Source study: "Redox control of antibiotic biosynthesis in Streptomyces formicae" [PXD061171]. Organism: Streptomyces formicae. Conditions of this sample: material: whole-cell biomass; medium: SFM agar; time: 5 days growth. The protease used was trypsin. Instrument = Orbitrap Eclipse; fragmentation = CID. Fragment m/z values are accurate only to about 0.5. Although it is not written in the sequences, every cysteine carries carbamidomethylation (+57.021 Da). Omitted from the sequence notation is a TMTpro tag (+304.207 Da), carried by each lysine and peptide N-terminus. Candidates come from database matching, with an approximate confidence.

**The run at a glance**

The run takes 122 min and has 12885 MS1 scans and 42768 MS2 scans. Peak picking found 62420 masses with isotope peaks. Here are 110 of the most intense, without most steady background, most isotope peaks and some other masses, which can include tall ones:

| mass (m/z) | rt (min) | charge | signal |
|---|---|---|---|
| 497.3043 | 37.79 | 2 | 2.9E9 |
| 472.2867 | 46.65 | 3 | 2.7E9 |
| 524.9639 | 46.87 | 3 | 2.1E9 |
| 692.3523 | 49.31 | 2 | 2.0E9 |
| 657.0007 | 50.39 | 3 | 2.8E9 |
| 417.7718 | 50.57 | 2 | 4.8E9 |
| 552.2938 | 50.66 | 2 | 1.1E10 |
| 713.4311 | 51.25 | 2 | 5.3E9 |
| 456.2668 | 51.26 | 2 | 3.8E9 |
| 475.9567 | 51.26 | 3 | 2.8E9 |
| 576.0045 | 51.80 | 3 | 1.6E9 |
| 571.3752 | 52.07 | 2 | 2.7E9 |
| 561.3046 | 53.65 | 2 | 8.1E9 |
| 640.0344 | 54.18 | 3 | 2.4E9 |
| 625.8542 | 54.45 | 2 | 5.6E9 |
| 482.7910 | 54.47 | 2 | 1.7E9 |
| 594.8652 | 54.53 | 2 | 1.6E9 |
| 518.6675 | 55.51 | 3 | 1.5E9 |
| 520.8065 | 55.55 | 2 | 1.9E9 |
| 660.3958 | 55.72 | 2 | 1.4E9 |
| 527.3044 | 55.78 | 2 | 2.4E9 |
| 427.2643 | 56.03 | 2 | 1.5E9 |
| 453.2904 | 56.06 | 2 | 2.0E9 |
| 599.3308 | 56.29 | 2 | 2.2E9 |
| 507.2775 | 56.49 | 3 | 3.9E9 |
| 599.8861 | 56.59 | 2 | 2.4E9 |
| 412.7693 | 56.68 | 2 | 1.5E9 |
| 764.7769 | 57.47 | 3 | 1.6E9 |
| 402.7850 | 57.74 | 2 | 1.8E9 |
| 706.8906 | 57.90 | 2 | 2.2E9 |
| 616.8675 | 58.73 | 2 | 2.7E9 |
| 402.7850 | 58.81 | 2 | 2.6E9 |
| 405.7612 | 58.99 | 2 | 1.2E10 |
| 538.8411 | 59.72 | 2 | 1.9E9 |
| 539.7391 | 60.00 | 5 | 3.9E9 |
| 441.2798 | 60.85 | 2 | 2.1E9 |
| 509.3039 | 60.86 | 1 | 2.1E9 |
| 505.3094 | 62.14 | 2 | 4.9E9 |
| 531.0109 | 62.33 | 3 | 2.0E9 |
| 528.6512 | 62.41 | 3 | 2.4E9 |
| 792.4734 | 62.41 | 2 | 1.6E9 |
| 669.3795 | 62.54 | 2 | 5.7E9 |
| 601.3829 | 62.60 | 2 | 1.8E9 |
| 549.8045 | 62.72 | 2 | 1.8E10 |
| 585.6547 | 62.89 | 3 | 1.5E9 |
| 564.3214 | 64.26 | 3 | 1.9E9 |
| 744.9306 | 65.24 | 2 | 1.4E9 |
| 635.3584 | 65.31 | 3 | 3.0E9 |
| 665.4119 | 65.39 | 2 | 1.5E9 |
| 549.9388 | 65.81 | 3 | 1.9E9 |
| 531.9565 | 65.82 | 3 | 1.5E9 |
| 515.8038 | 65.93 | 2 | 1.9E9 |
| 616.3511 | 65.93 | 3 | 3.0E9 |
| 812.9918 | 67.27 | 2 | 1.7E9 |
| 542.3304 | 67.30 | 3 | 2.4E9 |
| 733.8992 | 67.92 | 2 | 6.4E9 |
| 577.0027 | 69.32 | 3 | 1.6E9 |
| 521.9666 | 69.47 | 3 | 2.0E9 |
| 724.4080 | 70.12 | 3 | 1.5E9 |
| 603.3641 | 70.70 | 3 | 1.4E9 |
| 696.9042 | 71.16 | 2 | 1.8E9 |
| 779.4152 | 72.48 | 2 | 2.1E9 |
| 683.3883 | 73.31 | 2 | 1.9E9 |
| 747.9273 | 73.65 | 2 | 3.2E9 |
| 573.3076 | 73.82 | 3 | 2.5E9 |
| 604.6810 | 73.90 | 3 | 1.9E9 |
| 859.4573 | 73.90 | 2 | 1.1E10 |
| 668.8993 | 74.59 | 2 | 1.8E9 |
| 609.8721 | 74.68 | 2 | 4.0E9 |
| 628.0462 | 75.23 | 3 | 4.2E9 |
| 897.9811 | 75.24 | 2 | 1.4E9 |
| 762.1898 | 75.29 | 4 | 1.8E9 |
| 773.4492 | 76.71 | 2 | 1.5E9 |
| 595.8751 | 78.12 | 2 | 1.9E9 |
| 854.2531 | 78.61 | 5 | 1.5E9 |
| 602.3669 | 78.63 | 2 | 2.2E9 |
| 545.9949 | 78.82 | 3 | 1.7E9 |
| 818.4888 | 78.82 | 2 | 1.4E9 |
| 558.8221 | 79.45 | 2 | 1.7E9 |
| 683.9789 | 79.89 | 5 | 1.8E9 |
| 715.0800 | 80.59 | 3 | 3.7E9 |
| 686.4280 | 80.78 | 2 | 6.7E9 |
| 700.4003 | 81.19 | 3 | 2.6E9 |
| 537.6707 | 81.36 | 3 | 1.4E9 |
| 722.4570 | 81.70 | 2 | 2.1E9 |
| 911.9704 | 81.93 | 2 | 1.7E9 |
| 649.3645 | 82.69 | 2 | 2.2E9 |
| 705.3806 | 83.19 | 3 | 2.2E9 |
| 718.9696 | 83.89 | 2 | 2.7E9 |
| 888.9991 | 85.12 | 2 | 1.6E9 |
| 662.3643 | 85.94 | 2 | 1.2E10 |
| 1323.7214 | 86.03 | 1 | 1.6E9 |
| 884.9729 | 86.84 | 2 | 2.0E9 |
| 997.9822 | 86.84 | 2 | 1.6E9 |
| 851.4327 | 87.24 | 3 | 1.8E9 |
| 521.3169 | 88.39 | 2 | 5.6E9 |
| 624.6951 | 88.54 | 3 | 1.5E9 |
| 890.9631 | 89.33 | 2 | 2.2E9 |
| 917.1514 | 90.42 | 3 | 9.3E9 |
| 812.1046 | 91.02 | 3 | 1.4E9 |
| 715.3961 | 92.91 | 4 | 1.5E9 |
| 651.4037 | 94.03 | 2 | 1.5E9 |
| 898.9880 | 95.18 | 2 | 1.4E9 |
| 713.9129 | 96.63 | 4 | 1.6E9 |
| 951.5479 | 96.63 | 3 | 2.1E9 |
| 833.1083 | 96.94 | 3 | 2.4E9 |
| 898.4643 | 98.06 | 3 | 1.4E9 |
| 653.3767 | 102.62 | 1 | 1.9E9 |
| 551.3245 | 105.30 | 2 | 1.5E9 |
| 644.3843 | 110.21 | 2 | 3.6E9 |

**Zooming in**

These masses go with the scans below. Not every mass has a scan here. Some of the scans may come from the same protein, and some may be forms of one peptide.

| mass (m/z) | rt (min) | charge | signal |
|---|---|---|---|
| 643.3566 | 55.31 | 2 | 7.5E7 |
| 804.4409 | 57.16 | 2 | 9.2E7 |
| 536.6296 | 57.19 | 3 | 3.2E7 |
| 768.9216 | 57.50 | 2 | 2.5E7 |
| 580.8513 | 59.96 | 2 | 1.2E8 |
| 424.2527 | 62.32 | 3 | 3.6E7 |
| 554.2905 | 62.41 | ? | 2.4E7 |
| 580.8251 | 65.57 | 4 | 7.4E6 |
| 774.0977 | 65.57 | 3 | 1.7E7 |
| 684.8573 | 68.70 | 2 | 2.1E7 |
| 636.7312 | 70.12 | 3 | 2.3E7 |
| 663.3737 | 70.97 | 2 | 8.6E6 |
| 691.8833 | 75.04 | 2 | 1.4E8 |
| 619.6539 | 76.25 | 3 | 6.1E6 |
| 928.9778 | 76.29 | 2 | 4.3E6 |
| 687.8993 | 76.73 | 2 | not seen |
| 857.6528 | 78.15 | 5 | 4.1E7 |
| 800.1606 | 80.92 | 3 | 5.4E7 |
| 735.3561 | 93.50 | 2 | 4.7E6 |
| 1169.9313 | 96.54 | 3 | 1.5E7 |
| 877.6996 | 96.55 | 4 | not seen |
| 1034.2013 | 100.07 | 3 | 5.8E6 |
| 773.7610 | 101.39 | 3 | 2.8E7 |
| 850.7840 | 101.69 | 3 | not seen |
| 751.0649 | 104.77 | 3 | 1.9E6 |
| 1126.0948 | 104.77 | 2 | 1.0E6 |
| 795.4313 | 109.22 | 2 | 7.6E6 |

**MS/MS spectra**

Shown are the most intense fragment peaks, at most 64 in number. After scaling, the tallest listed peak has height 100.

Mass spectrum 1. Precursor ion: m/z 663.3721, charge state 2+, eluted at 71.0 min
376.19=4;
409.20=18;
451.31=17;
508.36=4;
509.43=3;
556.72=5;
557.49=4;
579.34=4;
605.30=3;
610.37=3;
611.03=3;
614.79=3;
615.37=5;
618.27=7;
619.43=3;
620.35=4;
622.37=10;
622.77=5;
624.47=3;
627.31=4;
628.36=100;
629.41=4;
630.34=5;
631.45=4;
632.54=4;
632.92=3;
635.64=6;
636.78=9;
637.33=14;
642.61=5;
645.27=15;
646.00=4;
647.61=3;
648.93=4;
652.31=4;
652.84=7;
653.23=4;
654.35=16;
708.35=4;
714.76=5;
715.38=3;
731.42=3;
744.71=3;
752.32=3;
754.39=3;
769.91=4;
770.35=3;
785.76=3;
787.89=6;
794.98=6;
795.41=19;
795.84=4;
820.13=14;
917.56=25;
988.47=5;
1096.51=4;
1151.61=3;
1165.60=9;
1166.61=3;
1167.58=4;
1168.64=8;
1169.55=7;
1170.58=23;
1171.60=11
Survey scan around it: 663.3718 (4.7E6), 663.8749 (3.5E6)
First choice: ALELADAYR
Match probability: 70%
Also possible: -
Matched peaks:
409.20 y3
708.35 y6
376.19 b1
618.27 b3
731.42 b4
917.56 b6
988.47 b7
1151.61 b8
654.35 parent-H2O²⁺
619.43 b3+i

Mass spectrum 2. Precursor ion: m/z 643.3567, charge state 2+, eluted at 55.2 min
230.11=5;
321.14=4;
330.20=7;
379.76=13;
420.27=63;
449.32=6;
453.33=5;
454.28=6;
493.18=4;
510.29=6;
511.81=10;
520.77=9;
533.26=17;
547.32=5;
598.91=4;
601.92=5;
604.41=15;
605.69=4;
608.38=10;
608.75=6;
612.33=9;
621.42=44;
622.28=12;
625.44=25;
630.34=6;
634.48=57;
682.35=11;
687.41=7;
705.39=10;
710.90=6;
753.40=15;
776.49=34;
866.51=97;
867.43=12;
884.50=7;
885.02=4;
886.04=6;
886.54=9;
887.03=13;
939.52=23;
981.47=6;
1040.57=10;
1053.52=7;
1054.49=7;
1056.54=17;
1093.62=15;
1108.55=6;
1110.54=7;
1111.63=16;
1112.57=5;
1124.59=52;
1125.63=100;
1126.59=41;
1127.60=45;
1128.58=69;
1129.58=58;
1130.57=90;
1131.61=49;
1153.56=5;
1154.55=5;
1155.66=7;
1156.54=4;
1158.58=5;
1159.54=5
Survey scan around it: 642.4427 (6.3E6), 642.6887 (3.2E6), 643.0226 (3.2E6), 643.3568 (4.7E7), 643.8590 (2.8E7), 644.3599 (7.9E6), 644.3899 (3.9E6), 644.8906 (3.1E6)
First choice: DLATAYTAR
Match probability: 99%
Also possible: -
Matched peaks:
510.29 y4
682.35 y6
753.40 y7
866.51 y8
420.27 b1
533.26 b2
604.41 b3
705.39 b4
776.49 b5
939.52 b6
1040.57 b7
1111.63 b8
330.20 y3-NH3
493.18 y4-NH3
687.41 b4-H2O
1093.62 b8-H2O
634.48 parent-H2O²⁺
867.43 y8+i
1112.57 b8+i

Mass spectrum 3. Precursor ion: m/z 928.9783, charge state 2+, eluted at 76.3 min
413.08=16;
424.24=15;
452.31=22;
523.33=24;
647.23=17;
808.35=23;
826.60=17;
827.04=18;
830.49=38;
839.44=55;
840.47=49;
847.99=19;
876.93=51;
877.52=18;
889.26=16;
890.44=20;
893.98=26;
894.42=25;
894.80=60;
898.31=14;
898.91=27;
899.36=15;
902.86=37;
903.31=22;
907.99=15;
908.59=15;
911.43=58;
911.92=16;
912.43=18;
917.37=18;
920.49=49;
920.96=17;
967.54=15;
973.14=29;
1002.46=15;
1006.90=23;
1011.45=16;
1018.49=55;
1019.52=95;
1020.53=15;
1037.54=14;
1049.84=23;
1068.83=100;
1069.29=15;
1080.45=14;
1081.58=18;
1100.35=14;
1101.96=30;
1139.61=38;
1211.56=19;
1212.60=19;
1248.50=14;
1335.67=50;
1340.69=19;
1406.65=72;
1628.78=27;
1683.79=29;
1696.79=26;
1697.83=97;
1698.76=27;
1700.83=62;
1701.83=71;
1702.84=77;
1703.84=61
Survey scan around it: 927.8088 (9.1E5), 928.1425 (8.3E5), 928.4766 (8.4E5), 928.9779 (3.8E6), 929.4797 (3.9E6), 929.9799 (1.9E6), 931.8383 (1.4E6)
First choice: FASNDQLMQTIER
Match probability: 90%
Also possible: -
Matched peaks:
890.44 y7
1018.49 y8
452.31 b1
523.33 b2
839.44 b5
967.54 b6
1080.45 b7
1211.56 b8
424.24 a1

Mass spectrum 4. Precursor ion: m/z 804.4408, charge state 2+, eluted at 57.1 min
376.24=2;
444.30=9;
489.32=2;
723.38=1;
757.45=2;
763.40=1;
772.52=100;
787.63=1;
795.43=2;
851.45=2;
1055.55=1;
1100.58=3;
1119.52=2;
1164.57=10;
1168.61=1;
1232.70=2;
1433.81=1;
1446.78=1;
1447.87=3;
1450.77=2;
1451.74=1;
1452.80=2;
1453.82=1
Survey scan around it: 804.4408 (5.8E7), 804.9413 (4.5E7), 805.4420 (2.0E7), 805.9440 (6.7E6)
First choice: AISM[Oxidation]QPTDGLVR
Match probability: 99%
Also possible: -
Matched peaks:
444.30 y4
1119.52 y10
1232.70 y11
376.24 b1
489.32 b2
723.38 b4
851.45 b5
1164.57 b8
1433.81 b11
795.43 parent-H2O²⁺

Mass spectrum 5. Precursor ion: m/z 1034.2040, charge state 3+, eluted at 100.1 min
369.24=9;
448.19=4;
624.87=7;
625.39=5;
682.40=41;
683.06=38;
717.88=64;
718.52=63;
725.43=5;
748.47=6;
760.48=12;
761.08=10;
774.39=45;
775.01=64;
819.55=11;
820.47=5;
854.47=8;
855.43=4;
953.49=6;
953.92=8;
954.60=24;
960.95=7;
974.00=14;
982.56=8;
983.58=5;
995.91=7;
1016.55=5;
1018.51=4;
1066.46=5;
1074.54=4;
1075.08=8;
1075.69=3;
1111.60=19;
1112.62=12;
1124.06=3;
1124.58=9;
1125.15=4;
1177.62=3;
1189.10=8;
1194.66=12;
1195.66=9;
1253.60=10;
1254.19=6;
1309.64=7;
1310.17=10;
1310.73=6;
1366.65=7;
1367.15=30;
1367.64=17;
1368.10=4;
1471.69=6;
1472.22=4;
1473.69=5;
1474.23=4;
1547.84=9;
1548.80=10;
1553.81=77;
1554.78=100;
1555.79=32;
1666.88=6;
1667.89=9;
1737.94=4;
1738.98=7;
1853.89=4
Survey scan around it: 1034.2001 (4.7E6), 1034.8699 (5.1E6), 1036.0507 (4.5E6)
First choice: GTTLAAYEHDALPFDQLVEELNPPR
Match probability: 99%
Also possible: -
Matched peaks:
369.24 y3
725.43 y6
854.47 y7
953.49 y8
1066.46 y9
1194.66 y10
1553.81 y13
1666.88 y14
1737.94 y15
748.47 b5
819.55 b6
982.56 b7
1111.60 b8
624.87 b9²⁺
682.40 b10²⁺
717.88 b11²⁺
1547.84 b12
774.39 b12²⁺
953.92 b15²⁺
1074.54 b17²⁺
1124.58 b18²⁺
1189.10 b19²⁺
1253.60 b20²⁺
1310.17 b21²⁺
1367.15 b22²⁺
820.47 b6+i
855.43 y7+i
983.58 b7+i
1112.62 b8+i
1195.66 y10+i
1548.80 b12+i

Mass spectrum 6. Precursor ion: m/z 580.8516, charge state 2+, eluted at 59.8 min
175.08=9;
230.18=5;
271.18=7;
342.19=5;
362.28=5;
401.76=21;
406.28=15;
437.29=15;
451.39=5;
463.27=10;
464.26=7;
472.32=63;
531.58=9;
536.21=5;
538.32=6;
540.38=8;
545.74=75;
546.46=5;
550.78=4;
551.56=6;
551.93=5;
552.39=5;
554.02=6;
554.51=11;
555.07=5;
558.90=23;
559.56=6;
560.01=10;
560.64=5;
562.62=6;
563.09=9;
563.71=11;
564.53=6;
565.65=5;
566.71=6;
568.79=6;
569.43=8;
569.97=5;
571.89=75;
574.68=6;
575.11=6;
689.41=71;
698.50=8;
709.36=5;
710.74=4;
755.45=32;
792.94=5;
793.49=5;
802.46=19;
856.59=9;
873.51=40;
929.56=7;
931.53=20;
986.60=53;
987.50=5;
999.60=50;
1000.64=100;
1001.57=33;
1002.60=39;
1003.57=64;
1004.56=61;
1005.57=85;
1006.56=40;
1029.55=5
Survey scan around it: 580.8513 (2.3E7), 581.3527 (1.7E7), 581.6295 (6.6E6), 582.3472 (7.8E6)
First choice: TGPELALR
Match probability: 99%
Also possible: -
Matched peaks:
175.08 y1
472.32 y4
698.50 y6
755.45 y7
406.28 b1
463.27 b2
689.41 b4
802.46 b5
873.51 b6
986.60 b7
271.18 y2-NH3
342.19 y3-NH3
571.89 parent-H2O²⁺
987.50 b7+i

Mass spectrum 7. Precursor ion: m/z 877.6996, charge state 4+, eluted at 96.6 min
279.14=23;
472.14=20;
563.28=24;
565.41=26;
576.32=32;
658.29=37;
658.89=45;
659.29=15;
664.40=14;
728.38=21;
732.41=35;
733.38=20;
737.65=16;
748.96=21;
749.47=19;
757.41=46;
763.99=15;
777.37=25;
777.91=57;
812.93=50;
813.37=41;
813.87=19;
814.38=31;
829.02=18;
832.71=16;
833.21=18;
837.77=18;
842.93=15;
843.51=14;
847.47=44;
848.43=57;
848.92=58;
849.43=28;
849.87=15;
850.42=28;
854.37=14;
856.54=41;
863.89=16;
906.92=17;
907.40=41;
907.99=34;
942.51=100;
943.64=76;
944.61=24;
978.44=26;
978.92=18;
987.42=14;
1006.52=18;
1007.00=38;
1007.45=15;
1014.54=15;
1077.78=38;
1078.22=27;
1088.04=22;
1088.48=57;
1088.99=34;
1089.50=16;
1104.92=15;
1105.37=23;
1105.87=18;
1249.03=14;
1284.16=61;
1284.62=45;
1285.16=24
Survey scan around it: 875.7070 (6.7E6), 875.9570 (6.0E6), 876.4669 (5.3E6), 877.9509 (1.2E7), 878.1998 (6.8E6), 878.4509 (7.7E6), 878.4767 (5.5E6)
First choice: FLYASTCSVYGAAGGGELVSEAAPLRPVTPY
Match probability: 90%
Also possible: -
Matched peaks:
279.14 y2
576.32 y5
732.41 y6
942.51 y8
850.42 y16²⁺
907.40 y18²⁺
978.44 y20²⁺
1007.00 y21²⁺
1088.48 y22²⁺
565.41 b2
728.38 b3
987.42 b6
1104.92 b19²⁺
733.38 y6+i
943.64 y8+i

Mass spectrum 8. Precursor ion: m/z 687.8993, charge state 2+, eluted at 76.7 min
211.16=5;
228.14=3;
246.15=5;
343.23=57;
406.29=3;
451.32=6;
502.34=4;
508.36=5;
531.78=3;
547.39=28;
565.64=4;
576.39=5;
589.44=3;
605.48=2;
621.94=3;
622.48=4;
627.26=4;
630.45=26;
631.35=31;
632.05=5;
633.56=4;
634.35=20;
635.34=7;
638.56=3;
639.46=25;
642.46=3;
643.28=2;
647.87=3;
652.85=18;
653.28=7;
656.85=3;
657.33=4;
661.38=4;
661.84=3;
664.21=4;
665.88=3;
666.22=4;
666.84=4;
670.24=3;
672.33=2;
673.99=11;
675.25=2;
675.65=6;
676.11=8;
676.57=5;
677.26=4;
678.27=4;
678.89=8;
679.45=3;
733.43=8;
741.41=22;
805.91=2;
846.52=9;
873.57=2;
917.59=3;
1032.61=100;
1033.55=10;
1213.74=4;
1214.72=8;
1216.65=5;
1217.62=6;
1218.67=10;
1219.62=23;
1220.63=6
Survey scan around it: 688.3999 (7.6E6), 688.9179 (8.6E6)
First choice: TLDVLADARP
Match probability: 99%
Also possible: -
Matched peaks:
343.23 y3
642.46 y6
741.41 y7
406.29 b1
634.35 b3
733.43 b4
846.52 b5
917.59 b6
1032.61 b7
630.45 b9²⁺
678.89 parent-H2O²⁺
635.34 b3+i
1033.55 b7+i

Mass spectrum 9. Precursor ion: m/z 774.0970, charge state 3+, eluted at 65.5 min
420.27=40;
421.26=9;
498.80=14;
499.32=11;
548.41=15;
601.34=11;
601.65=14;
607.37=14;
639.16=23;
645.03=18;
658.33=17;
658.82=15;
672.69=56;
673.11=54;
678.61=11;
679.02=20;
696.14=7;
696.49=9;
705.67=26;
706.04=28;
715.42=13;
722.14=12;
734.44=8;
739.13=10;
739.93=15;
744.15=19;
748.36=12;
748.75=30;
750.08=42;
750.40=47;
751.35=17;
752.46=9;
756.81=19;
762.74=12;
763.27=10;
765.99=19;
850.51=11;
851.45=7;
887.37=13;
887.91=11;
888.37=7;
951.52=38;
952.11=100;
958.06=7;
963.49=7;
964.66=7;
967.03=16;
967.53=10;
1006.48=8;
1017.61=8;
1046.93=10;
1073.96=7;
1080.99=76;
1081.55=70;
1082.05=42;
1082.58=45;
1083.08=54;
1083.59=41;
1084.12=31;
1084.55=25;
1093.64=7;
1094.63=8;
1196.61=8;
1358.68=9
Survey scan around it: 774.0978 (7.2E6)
First choice: DPAYVIYTSGSTGRPK
Match probability: 90%
Also possible: -
Matched peaks:
548.41 y2
1006.48 y7
1093.64 y8
951.52 y15²⁺
420.27 b1
850.51 b5
963.49 b6
658.33 b9²⁺
887.37 b14²⁺
499.32 b2-H2O
734.44 b4-NH3
421.26 b1+i
851.45 b5+i

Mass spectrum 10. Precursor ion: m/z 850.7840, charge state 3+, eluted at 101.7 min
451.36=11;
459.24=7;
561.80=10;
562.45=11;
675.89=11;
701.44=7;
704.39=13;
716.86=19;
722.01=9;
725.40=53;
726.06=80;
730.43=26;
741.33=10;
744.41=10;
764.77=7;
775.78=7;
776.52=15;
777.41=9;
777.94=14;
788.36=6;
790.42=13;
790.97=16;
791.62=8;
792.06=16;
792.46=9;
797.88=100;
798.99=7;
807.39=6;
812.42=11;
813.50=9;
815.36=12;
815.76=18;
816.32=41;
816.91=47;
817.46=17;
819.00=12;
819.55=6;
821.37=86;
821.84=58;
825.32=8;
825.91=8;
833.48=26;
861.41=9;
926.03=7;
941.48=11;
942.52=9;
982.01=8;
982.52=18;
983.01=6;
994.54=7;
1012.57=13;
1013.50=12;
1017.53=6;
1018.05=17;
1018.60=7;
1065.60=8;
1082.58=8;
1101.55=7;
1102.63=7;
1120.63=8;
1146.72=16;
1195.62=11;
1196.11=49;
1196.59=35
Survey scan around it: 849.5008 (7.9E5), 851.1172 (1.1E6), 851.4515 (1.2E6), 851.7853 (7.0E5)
First choice: AFNIGSEVNNVTVAEIAEQVAA
Match probability: 60%
Also possible: -
Matched peaks:
701.44 y7
1101.55 y11
807.39 b5
725.40 b11²⁺
825.32 b13²⁺
861.41 b14²⁺
982.01 b16²⁺
1017.53 b17²⁺
1196.11 b20²⁺
812.42 y8-H2O
790.42 b5-NH3
816.32 b13-H2O²⁺

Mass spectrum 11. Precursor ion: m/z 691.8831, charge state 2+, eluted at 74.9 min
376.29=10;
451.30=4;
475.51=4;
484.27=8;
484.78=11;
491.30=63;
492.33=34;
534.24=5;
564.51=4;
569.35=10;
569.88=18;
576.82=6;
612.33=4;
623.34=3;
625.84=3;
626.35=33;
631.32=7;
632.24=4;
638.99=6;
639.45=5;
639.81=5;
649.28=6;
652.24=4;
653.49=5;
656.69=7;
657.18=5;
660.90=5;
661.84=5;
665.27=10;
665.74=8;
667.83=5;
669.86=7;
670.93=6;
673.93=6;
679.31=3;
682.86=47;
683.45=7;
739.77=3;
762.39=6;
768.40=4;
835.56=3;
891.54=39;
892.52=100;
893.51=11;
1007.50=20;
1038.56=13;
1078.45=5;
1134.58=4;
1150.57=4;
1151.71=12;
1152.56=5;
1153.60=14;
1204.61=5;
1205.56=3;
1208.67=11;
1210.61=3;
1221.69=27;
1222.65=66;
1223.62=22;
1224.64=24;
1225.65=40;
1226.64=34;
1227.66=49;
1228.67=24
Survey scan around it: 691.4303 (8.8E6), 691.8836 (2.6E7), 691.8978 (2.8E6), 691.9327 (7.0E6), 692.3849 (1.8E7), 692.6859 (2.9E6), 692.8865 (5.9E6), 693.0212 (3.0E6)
First choice: ADGTLEFLGR
Match probability: 99%
Also possible: -
Matched peaks:
492.33 y4
835.56 y7
892.52 y8
1007.50 y9
376.29 b1
491.30 b2
649.28 b4
762.39 b5
891.54 b6
1038.56 b7
1151.71 b8
1208.67 b9
631.32 b4-H2O
682.86 parent-H2O²⁺
893.51 y8+i
1152.56 b8+i

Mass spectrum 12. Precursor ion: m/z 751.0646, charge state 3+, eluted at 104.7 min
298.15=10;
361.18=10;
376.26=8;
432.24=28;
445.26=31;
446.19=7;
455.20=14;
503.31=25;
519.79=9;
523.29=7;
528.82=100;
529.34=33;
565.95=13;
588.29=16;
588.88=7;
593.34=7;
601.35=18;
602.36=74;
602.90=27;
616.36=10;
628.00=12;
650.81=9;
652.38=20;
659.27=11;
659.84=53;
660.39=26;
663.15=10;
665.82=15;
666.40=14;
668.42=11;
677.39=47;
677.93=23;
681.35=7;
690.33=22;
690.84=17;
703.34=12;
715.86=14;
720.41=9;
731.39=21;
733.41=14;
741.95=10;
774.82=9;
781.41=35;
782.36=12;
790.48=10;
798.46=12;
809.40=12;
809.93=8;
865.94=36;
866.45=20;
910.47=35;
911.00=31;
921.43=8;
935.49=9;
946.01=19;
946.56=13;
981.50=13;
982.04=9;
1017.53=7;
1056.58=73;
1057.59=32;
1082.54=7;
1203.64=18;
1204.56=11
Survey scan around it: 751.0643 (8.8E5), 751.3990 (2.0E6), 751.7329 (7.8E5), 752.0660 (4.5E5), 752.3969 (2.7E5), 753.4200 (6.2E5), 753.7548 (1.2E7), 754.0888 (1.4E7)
First choice: LLEEIDLAEMSSLAAADR
Match probability: 90%
Also possible: -
Matched peaks:
361.18 y3
432.24 y4
503.31 y5
616.36 y6
703.34 y7
790.48 y8
921.43 y9
660.39 b3
1017.53 b6
665.82 b9²⁺
731.39 b10²⁺
774.82 b11²⁺
910.47 b14²⁺
946.01 b15²⁺
981.50 b16²⁺
809.40 b12-H2O²⁺
865.94 b13-H2O²⁺

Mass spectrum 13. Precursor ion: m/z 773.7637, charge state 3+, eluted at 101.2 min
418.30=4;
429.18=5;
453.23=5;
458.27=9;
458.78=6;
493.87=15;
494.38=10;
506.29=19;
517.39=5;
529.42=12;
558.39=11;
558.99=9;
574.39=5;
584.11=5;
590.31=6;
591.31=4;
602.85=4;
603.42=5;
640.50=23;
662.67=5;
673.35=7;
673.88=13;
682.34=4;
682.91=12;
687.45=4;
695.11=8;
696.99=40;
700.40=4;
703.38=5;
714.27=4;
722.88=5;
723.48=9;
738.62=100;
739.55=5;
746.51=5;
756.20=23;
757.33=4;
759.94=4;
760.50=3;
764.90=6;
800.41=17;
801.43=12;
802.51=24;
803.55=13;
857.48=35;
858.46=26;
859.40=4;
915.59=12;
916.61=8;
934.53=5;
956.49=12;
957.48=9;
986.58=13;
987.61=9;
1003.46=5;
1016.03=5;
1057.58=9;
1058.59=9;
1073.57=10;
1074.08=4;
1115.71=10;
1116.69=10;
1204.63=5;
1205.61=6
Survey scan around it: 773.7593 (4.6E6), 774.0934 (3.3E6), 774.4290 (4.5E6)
First choice: LVGLDLAEFTVGPLHYDR
Match probability: 99%
Also possible: -
Matched peaks:
453.23 y3
590.31 y4
703.38 y5
800.41 y6
857.48 y7
429.18 y7²⁺
956.49 y8
1057.58 y9
529.42 y9²⁺
1204.63 y10
602.85 y10²⁺
418.30 b1
517.39 b2
574.39 b3
687.45 b4
802.51 b5
915.59 b6
458.27 b6²⁺
986.58 b7
1115.71 b8
558.39 b8²⁺
760.50 b12²⁺
1073.57 b17²⁺
673.35 b10-H2O²⁺
803.55 b5+i
916.61 b6+i
957.48 y8+i
987.61 b7+i

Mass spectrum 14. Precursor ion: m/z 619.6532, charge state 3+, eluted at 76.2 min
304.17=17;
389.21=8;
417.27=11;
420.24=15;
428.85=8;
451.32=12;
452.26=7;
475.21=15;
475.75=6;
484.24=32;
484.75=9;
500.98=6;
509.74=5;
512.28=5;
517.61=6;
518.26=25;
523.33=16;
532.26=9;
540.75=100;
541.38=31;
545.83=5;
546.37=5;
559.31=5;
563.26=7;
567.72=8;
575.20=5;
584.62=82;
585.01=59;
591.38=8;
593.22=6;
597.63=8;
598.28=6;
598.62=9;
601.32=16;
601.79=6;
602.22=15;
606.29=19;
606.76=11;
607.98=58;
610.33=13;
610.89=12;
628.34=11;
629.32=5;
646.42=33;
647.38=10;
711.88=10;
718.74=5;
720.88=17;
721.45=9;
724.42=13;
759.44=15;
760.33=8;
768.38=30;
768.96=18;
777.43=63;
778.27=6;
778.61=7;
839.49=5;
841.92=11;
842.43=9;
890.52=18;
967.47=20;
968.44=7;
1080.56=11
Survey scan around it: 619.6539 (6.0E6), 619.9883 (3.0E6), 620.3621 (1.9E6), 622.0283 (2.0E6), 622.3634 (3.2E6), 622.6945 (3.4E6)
The same neutral mass as scan 3, in a different charge state and at about the same time. Shared peaks include scan 3's b2, b5, b6, b7 and y7.
First choice: FASNDQLMQTIER
Match probability: 99%
Also possible: -
Matched peaks:
304.17 y2
417.27 y3
518.26 y4
646.42 y5
389.21 y6²⁺
890.52 y7
509.74 y8²⁺
523.33 b2
610.33 b3
724.42 b4
839.49 b5
967.47 b6
484.24 b6²⁺
1080.56 b7
540.75 b7²⁺
606.29 b8²⁺
720.88 b10²⁺
841.92 b12²⁺
628.34 y5-H2O
475.21 b6-H2O²⁺
711.88 b10-H2O²⁺
768.38 b11-H2O²⁺
777.43 y6 or b11²⁺
647.38 y5+i
968.44 b6+i

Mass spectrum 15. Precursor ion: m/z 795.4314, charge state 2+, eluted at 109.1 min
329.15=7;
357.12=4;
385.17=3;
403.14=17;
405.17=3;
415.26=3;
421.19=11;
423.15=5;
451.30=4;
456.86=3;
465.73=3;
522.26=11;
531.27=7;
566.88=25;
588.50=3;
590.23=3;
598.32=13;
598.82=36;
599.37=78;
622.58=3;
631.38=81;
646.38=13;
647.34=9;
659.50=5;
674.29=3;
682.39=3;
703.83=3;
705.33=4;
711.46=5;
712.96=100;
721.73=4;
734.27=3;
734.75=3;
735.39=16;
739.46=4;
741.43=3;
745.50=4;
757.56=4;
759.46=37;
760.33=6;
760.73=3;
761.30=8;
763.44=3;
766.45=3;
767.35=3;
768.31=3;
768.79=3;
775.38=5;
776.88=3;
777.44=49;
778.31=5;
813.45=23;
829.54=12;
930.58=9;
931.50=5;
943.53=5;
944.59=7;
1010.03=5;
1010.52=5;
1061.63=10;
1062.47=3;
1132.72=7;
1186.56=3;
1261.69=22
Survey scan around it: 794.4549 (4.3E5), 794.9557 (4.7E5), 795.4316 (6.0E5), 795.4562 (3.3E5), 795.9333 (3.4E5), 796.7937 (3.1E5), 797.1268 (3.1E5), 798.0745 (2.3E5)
First choice: VALAGLTMAEYF
Match probability: 90%
Also possible: -
Matched peaks:
329.15 y2
761.30 y6
1186.56 y11
588.50 b3
659.50 b4
829.54 b6
930.58 b7
1061.63 b8
1132.72 b9
1261.69 b10
631.38 a4
1062.47 b8+i

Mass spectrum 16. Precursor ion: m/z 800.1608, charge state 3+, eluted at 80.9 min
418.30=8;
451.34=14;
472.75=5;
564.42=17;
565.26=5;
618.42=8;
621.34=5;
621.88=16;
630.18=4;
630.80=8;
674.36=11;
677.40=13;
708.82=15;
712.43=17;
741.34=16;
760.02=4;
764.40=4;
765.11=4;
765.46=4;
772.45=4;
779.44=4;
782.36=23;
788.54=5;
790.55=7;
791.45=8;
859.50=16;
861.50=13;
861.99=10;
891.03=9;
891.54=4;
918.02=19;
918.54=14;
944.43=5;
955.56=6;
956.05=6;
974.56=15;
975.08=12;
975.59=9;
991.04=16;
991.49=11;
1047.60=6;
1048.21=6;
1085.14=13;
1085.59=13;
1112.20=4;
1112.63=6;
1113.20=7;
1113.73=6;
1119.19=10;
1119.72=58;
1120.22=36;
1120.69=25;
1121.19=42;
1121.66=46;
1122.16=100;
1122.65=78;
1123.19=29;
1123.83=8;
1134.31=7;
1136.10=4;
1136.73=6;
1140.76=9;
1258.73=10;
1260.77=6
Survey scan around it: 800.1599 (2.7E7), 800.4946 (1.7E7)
First choice: LAEVARPVPGEGQLLLK
Match probability: 99%
Also possible: -
Matched peaks:
451.34 y1
564.42 y2
677.40 y3
790.55 y4
918.54 y5
1258.73 y9
630.18 y9²⁺
891.03 y14²⁺
955.56 y15²⁺
991.04 y16²⁺
418.30 b1
618.42 b3
788.54 b5
944.43 b6
472.75 b6²⁺
1140.76 b8
712.43 b11²⁺
741.34 b12²⁺
861.50 b14²⁺
918.02 b15²⁺
974.56 b16²⁺
772.45 y4-H2O
1122.65 b8-H2O
565.26 y2+i

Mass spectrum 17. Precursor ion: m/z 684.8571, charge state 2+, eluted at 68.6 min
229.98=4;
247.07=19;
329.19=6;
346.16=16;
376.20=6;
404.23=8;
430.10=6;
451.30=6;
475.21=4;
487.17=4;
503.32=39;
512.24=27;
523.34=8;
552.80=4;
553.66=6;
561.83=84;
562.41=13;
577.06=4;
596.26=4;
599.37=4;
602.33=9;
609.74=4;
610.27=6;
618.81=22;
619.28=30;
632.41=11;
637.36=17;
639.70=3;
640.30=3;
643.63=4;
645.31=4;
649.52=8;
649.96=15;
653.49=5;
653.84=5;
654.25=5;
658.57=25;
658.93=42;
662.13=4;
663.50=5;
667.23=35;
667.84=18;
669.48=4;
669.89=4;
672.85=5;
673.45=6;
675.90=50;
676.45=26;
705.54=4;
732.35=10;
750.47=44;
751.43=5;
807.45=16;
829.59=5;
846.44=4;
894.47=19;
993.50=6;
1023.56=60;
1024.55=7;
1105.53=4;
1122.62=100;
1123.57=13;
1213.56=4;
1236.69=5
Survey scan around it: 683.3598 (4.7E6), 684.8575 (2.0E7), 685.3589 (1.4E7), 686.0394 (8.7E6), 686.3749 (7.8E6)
First choice: AFNIGSEVNN
Match probability: 99%
Also possible: -
Matched peaks:
247.07 y2
346.16 y3
475.21 y4
562.41 y5
619.28 y6
732.35 y7
846.44 y8
993.50 y9
376.20 b1
523.34 b2
637.36 b3
750.47 b4
807.45 b5
894.47 b6
1023.56 b7
1122.62 b8
1236.69 b9
229.98 y2-NH3
329.19 y3-NH3
602.33 y6-NH3
1105.53 b8-NH3
675.90 parent-H2O²⁺
751.43 b4+i
1024.55 b7+i
1123.57 b8+i

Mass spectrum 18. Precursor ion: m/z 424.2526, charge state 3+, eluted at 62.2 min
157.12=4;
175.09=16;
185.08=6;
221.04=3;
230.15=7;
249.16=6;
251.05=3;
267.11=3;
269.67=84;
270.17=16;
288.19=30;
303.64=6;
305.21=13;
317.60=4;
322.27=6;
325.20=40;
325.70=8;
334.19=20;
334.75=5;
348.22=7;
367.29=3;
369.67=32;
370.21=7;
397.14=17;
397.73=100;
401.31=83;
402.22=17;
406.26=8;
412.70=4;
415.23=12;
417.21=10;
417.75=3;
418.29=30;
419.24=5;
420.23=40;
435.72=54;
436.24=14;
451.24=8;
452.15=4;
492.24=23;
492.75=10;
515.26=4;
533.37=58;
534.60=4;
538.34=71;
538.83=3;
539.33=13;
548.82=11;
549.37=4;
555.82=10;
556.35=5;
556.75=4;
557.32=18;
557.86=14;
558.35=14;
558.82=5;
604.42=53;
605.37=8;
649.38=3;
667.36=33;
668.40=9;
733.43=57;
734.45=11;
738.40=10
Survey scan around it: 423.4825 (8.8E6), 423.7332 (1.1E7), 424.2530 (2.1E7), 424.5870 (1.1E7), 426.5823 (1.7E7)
First choice: DLAEHLIR
Match probability: 99%
Also possible: -
Matched peaks:
175.09 y1
288.19 y2
401.31 y3
538.34 y4
269.67 y4²⁺
667.36 y5
334.19 y5²⁺
738.40 y6
369.67 y6²⁺
420.23 b1
533.37 b2
604.42 b3
733.43 b4
367.29 b4²⁺
435.72 b5²⁺
492.24 b6²⁺
548.82 b7²⁺
157.12 y1-H2O
649.38 y5-H2O
417.21 y7-H2O²⁺
402.22 y3+i
605.37 b3+i
668.40 y5+i
734.45 b4+i

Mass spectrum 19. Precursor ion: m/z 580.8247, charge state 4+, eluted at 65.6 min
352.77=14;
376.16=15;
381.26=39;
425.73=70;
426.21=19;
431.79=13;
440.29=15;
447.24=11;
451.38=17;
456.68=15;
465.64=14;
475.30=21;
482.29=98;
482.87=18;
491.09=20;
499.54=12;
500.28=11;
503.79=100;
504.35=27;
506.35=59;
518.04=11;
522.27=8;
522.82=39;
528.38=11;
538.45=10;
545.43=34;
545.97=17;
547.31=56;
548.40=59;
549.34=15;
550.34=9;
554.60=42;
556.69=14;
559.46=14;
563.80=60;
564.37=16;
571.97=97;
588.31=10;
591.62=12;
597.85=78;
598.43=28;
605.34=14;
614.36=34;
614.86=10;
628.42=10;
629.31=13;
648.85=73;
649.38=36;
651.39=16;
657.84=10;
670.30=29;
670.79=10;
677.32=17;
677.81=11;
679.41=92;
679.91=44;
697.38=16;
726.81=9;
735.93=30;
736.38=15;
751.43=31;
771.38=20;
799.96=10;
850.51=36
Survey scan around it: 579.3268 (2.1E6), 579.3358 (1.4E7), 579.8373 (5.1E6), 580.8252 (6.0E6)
Same neutral mass as scan 9, at another charge and at about the same time. Shared peaks include that scan's b5, b9²⁺ and y2.
First choice: DPAYVIYTSGSTGRPK
Match probability: 99%
Also possible: -
Matched peaks:
451.38 y1
548.40 y2
547.31 y8²⁺
597.85 y9²⁺
679.41 y10²⁺
735.93 y11²⁺
588.31 b3
751.43 b4
850.51 b5
614.36 b8²⁺
657.84 b9²⁺
549.34 y2+i

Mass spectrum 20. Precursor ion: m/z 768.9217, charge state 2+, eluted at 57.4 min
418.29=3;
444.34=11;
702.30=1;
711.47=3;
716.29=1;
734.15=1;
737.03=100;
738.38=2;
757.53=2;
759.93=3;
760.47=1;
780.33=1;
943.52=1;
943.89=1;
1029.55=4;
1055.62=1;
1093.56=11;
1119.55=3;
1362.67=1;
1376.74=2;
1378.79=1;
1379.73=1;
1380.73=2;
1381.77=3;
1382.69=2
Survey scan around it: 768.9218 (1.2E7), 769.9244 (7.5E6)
Compared with scan 4, the neutral mass is about 71.04 Da lighter. The peaks in common include that scan's y4 and y10. Moved by the same mass: that scan's b2 to 418.29 (b1 here), b8 to 1093.56 (b7 here).
First choice: ISM[Oxidation]QPTDGLVR
Match probability: 75%
Also possible: -
Matched peaks:
444.34 y4
1119.55 y10
418.29 b1
1093.56 b7
759.93 parent-H2O²⁺

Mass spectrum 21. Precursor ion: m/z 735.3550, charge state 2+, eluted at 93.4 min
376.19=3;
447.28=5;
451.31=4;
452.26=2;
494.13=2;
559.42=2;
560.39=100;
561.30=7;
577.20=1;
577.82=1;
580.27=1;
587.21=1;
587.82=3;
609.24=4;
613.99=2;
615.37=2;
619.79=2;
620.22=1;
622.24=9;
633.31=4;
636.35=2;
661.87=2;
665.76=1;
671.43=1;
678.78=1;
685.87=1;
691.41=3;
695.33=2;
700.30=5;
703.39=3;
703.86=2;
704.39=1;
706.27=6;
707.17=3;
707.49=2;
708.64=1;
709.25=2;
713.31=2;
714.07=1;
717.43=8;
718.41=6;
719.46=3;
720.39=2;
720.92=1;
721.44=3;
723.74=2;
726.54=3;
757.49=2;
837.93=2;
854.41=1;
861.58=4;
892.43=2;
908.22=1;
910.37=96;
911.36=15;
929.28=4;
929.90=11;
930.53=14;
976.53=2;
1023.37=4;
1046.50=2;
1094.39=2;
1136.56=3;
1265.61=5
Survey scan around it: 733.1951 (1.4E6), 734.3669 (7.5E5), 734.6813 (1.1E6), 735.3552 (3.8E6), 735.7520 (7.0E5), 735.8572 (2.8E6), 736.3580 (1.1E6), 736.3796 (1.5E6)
First choice: AAIPGFDCEW
Match probability: 99%
Also possible: -
Matched peaks:
609.24 y4
910.37 y7
1023.37 y8
1094.39 y9
376.19 b1
447.28 b2
560.39 b3
861.58 b6
976.53 b7
1136.56 b8
1265.61 b9
726.54 parent-H2O²⁺
561.30 b3+i
911.36 y7+i

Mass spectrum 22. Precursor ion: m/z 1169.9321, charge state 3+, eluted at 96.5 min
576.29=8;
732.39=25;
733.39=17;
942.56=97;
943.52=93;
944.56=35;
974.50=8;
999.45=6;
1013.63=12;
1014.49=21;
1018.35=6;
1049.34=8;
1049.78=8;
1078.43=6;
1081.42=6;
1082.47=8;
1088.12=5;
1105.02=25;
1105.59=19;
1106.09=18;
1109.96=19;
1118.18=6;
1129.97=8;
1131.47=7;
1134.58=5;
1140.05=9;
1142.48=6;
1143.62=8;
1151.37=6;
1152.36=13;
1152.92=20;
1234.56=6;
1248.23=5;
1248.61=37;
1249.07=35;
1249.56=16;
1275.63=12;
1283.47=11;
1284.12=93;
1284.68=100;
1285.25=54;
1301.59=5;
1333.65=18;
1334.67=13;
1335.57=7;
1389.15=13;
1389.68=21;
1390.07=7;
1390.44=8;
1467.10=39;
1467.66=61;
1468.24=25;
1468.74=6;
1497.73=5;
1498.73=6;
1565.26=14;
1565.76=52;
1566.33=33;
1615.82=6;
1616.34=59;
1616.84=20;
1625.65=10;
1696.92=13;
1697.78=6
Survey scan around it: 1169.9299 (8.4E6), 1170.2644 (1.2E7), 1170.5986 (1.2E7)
The same neutral mass as scan 7, at another charge and at about the same time. Shared peaks include scan 7's b19²⁺, y5, y6, y8 and y22²⁺.
First choice: FLYASTCSVYGAAGGGELVSEAAPLRPVTPY
Match probability: 90%
Also possible: -
Matched peaks:
576.29 y5
732.39 y6
942.56 y8
1013.63 y9
1088.12 y22²⁺
1234.56 b8
1333.65 b9
1105.02 b19²⁺
1248.23 b22²⁺
1284.12 b23²⁺
1389.15 b25²⁺
1467.10 b26²⁺
1565.26 b28²⁺
1334.67 b9+i

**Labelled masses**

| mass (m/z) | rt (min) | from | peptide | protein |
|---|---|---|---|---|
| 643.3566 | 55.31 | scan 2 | DLATAYTAR | Siderophore biosynthesis non-ribosomal peptide synthetase modules (A0A291Q9R1) |
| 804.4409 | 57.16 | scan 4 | AISM[Oxidation]QPTDGLVR | atpD |
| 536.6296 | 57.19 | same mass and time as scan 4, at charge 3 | AISM[Oxidation]QPTDGLVR | atpD |
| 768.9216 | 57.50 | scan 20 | ISM[Oxidation]QPTDGLVR (uncertain) | atpD, if the peptide is right |
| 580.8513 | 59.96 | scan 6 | TGPELALR | Siderophore biosynthesis non-ribosomal peptide synthetase modules (A0A291Q9R1) |
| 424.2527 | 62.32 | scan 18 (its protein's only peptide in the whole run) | DLAEHLIR | Phosphatidylinositol alpha-mannosyltransferase (A0A291Q497) (rests on one peptide) |
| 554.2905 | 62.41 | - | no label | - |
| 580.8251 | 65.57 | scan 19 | DPAYVIYTSGSTGRPK | Siderophore biosynthesis non-ribosomal peptide synthetase modules (A0A291Q9R1) |
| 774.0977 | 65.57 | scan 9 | DPAYVIYTSGSTGRPK | Siderophore biosynthesis non-ribosomal peptide synthetase modules (A0A291Q9R1) |
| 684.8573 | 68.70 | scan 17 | AFNIGSEVNN | UDP-glucose 4-epimerase (A0A291Q0G1) |
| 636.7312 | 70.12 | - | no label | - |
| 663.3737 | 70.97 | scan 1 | ALELADAYR (uncertain) | UDP-glucose 4-epimerase (A0A291Q0G1), if the peptide is right |
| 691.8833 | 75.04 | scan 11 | ADGTLEFLGR | Siderophore biosynthesis non-ribosomal peptide synthetase modules (A0A291Q9R1) |
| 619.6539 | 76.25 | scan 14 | FASNDQLMQTIER | Type II/IV secretion system ATP hydrolase TadA/VirB11/CpaF, TadA subfamily (A0A291QF25) |
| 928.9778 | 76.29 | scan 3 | FASNDQLMQTIER | Type II/IV secretion system ATP hydrolase TadA/VirB11/CpaF, TadA subfamily (A0A291QF25) |
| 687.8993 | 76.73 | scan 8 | TLDVLADARP | Siderophore biosynthesis non-ribosomal peptide synthetase modules (A0A291Q9R1) |
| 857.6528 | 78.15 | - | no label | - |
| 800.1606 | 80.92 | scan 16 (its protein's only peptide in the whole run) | LAEVARPVPGEGQLLLK | Putative oxidoreductase (A0A291Q2T8) (rests on one peptide) |
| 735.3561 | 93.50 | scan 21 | AAIPGFDCEW | UDP-glucose 4-epimerase (A0A291Q0G1) |
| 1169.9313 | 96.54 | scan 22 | FLYASTCSVYGAAGGGELVSEAAPLRPVTPY | UDP-glucose 4-epimerase (A0A291Q0G1) |
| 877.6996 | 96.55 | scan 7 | FLYASTCSVYGAAGGGELVSEAAPLRPVTPY | UDP-glucose 4-epimerase (A0A291Q0G1) |
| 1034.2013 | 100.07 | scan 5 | GTTLAAYEHDALPFDQLVEELNPPR | Siderophore biosynthesis non-ribosomal peptide synthetase modules (A0A291Q9R1) |
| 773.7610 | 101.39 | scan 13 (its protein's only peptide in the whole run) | LVGLDLAEFTVGPLHYDR | Uncharacterized protein (A0A291QIG5) (rests on one peptide) |
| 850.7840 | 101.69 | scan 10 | AFNIGSEVNNVTVAEIAEQVAA (uncertain) | UDP-glucose 4-epimerase (A0A291Q0G1), if the peptide is right |
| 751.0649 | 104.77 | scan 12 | LLEEIDLAEMSSLAAADR | Type II/IV secretion system ATP hydrolase TadA/VirB11/CpaF, TadA subfamily (A0A291QF25) |
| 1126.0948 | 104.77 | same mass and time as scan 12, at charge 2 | LLEEIDLAEMSSLAAADR | Type II/IV secretion system ATP hydrolase TadA/VirB11/CpaF, TadA subfamily (A0A291QF25) |
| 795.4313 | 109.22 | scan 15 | VALAGLTMAEYF | atpD |

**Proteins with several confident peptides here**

- Scans 2, 5, 6, 8, 9, 11 and 19: 6 peptides of Siderophore biosynthesis non-ribosomal peptide synthetase modules (KY5_3423, A0A291Q9R1). These scans cover residues 552-561, 859-868, 1231-1239, 1397-1421, 1695-1710 and 1808-1815 of its 2423 residues.
- Scans 3, 12 and 14: 2 peptides of Type II/IV secretion system ATP hydrolase TadA/VirB11/CpaF, TadA subfamily (KY5_5140, A0A291QF25). These scans cover residues 29-46 and 122-134 of its 445 residues.
- Scans 4 and 15: 2 peptides of ATP synthase subunit beta (atpD, A0A291QFM2). These scans cover residues 69-80 and 236-247 of its 480 residues. Scan 20 may belong here too.
- Scans 7, 17, 21 and 22: 3 peptides of UDP-glucose 4-epimerase (KY5_0153c, A0A291Q0G1). These scans cover residues 110-140, 232-241 and 282-291 of its 340 residues. Scans 1 and 10 may belong here too.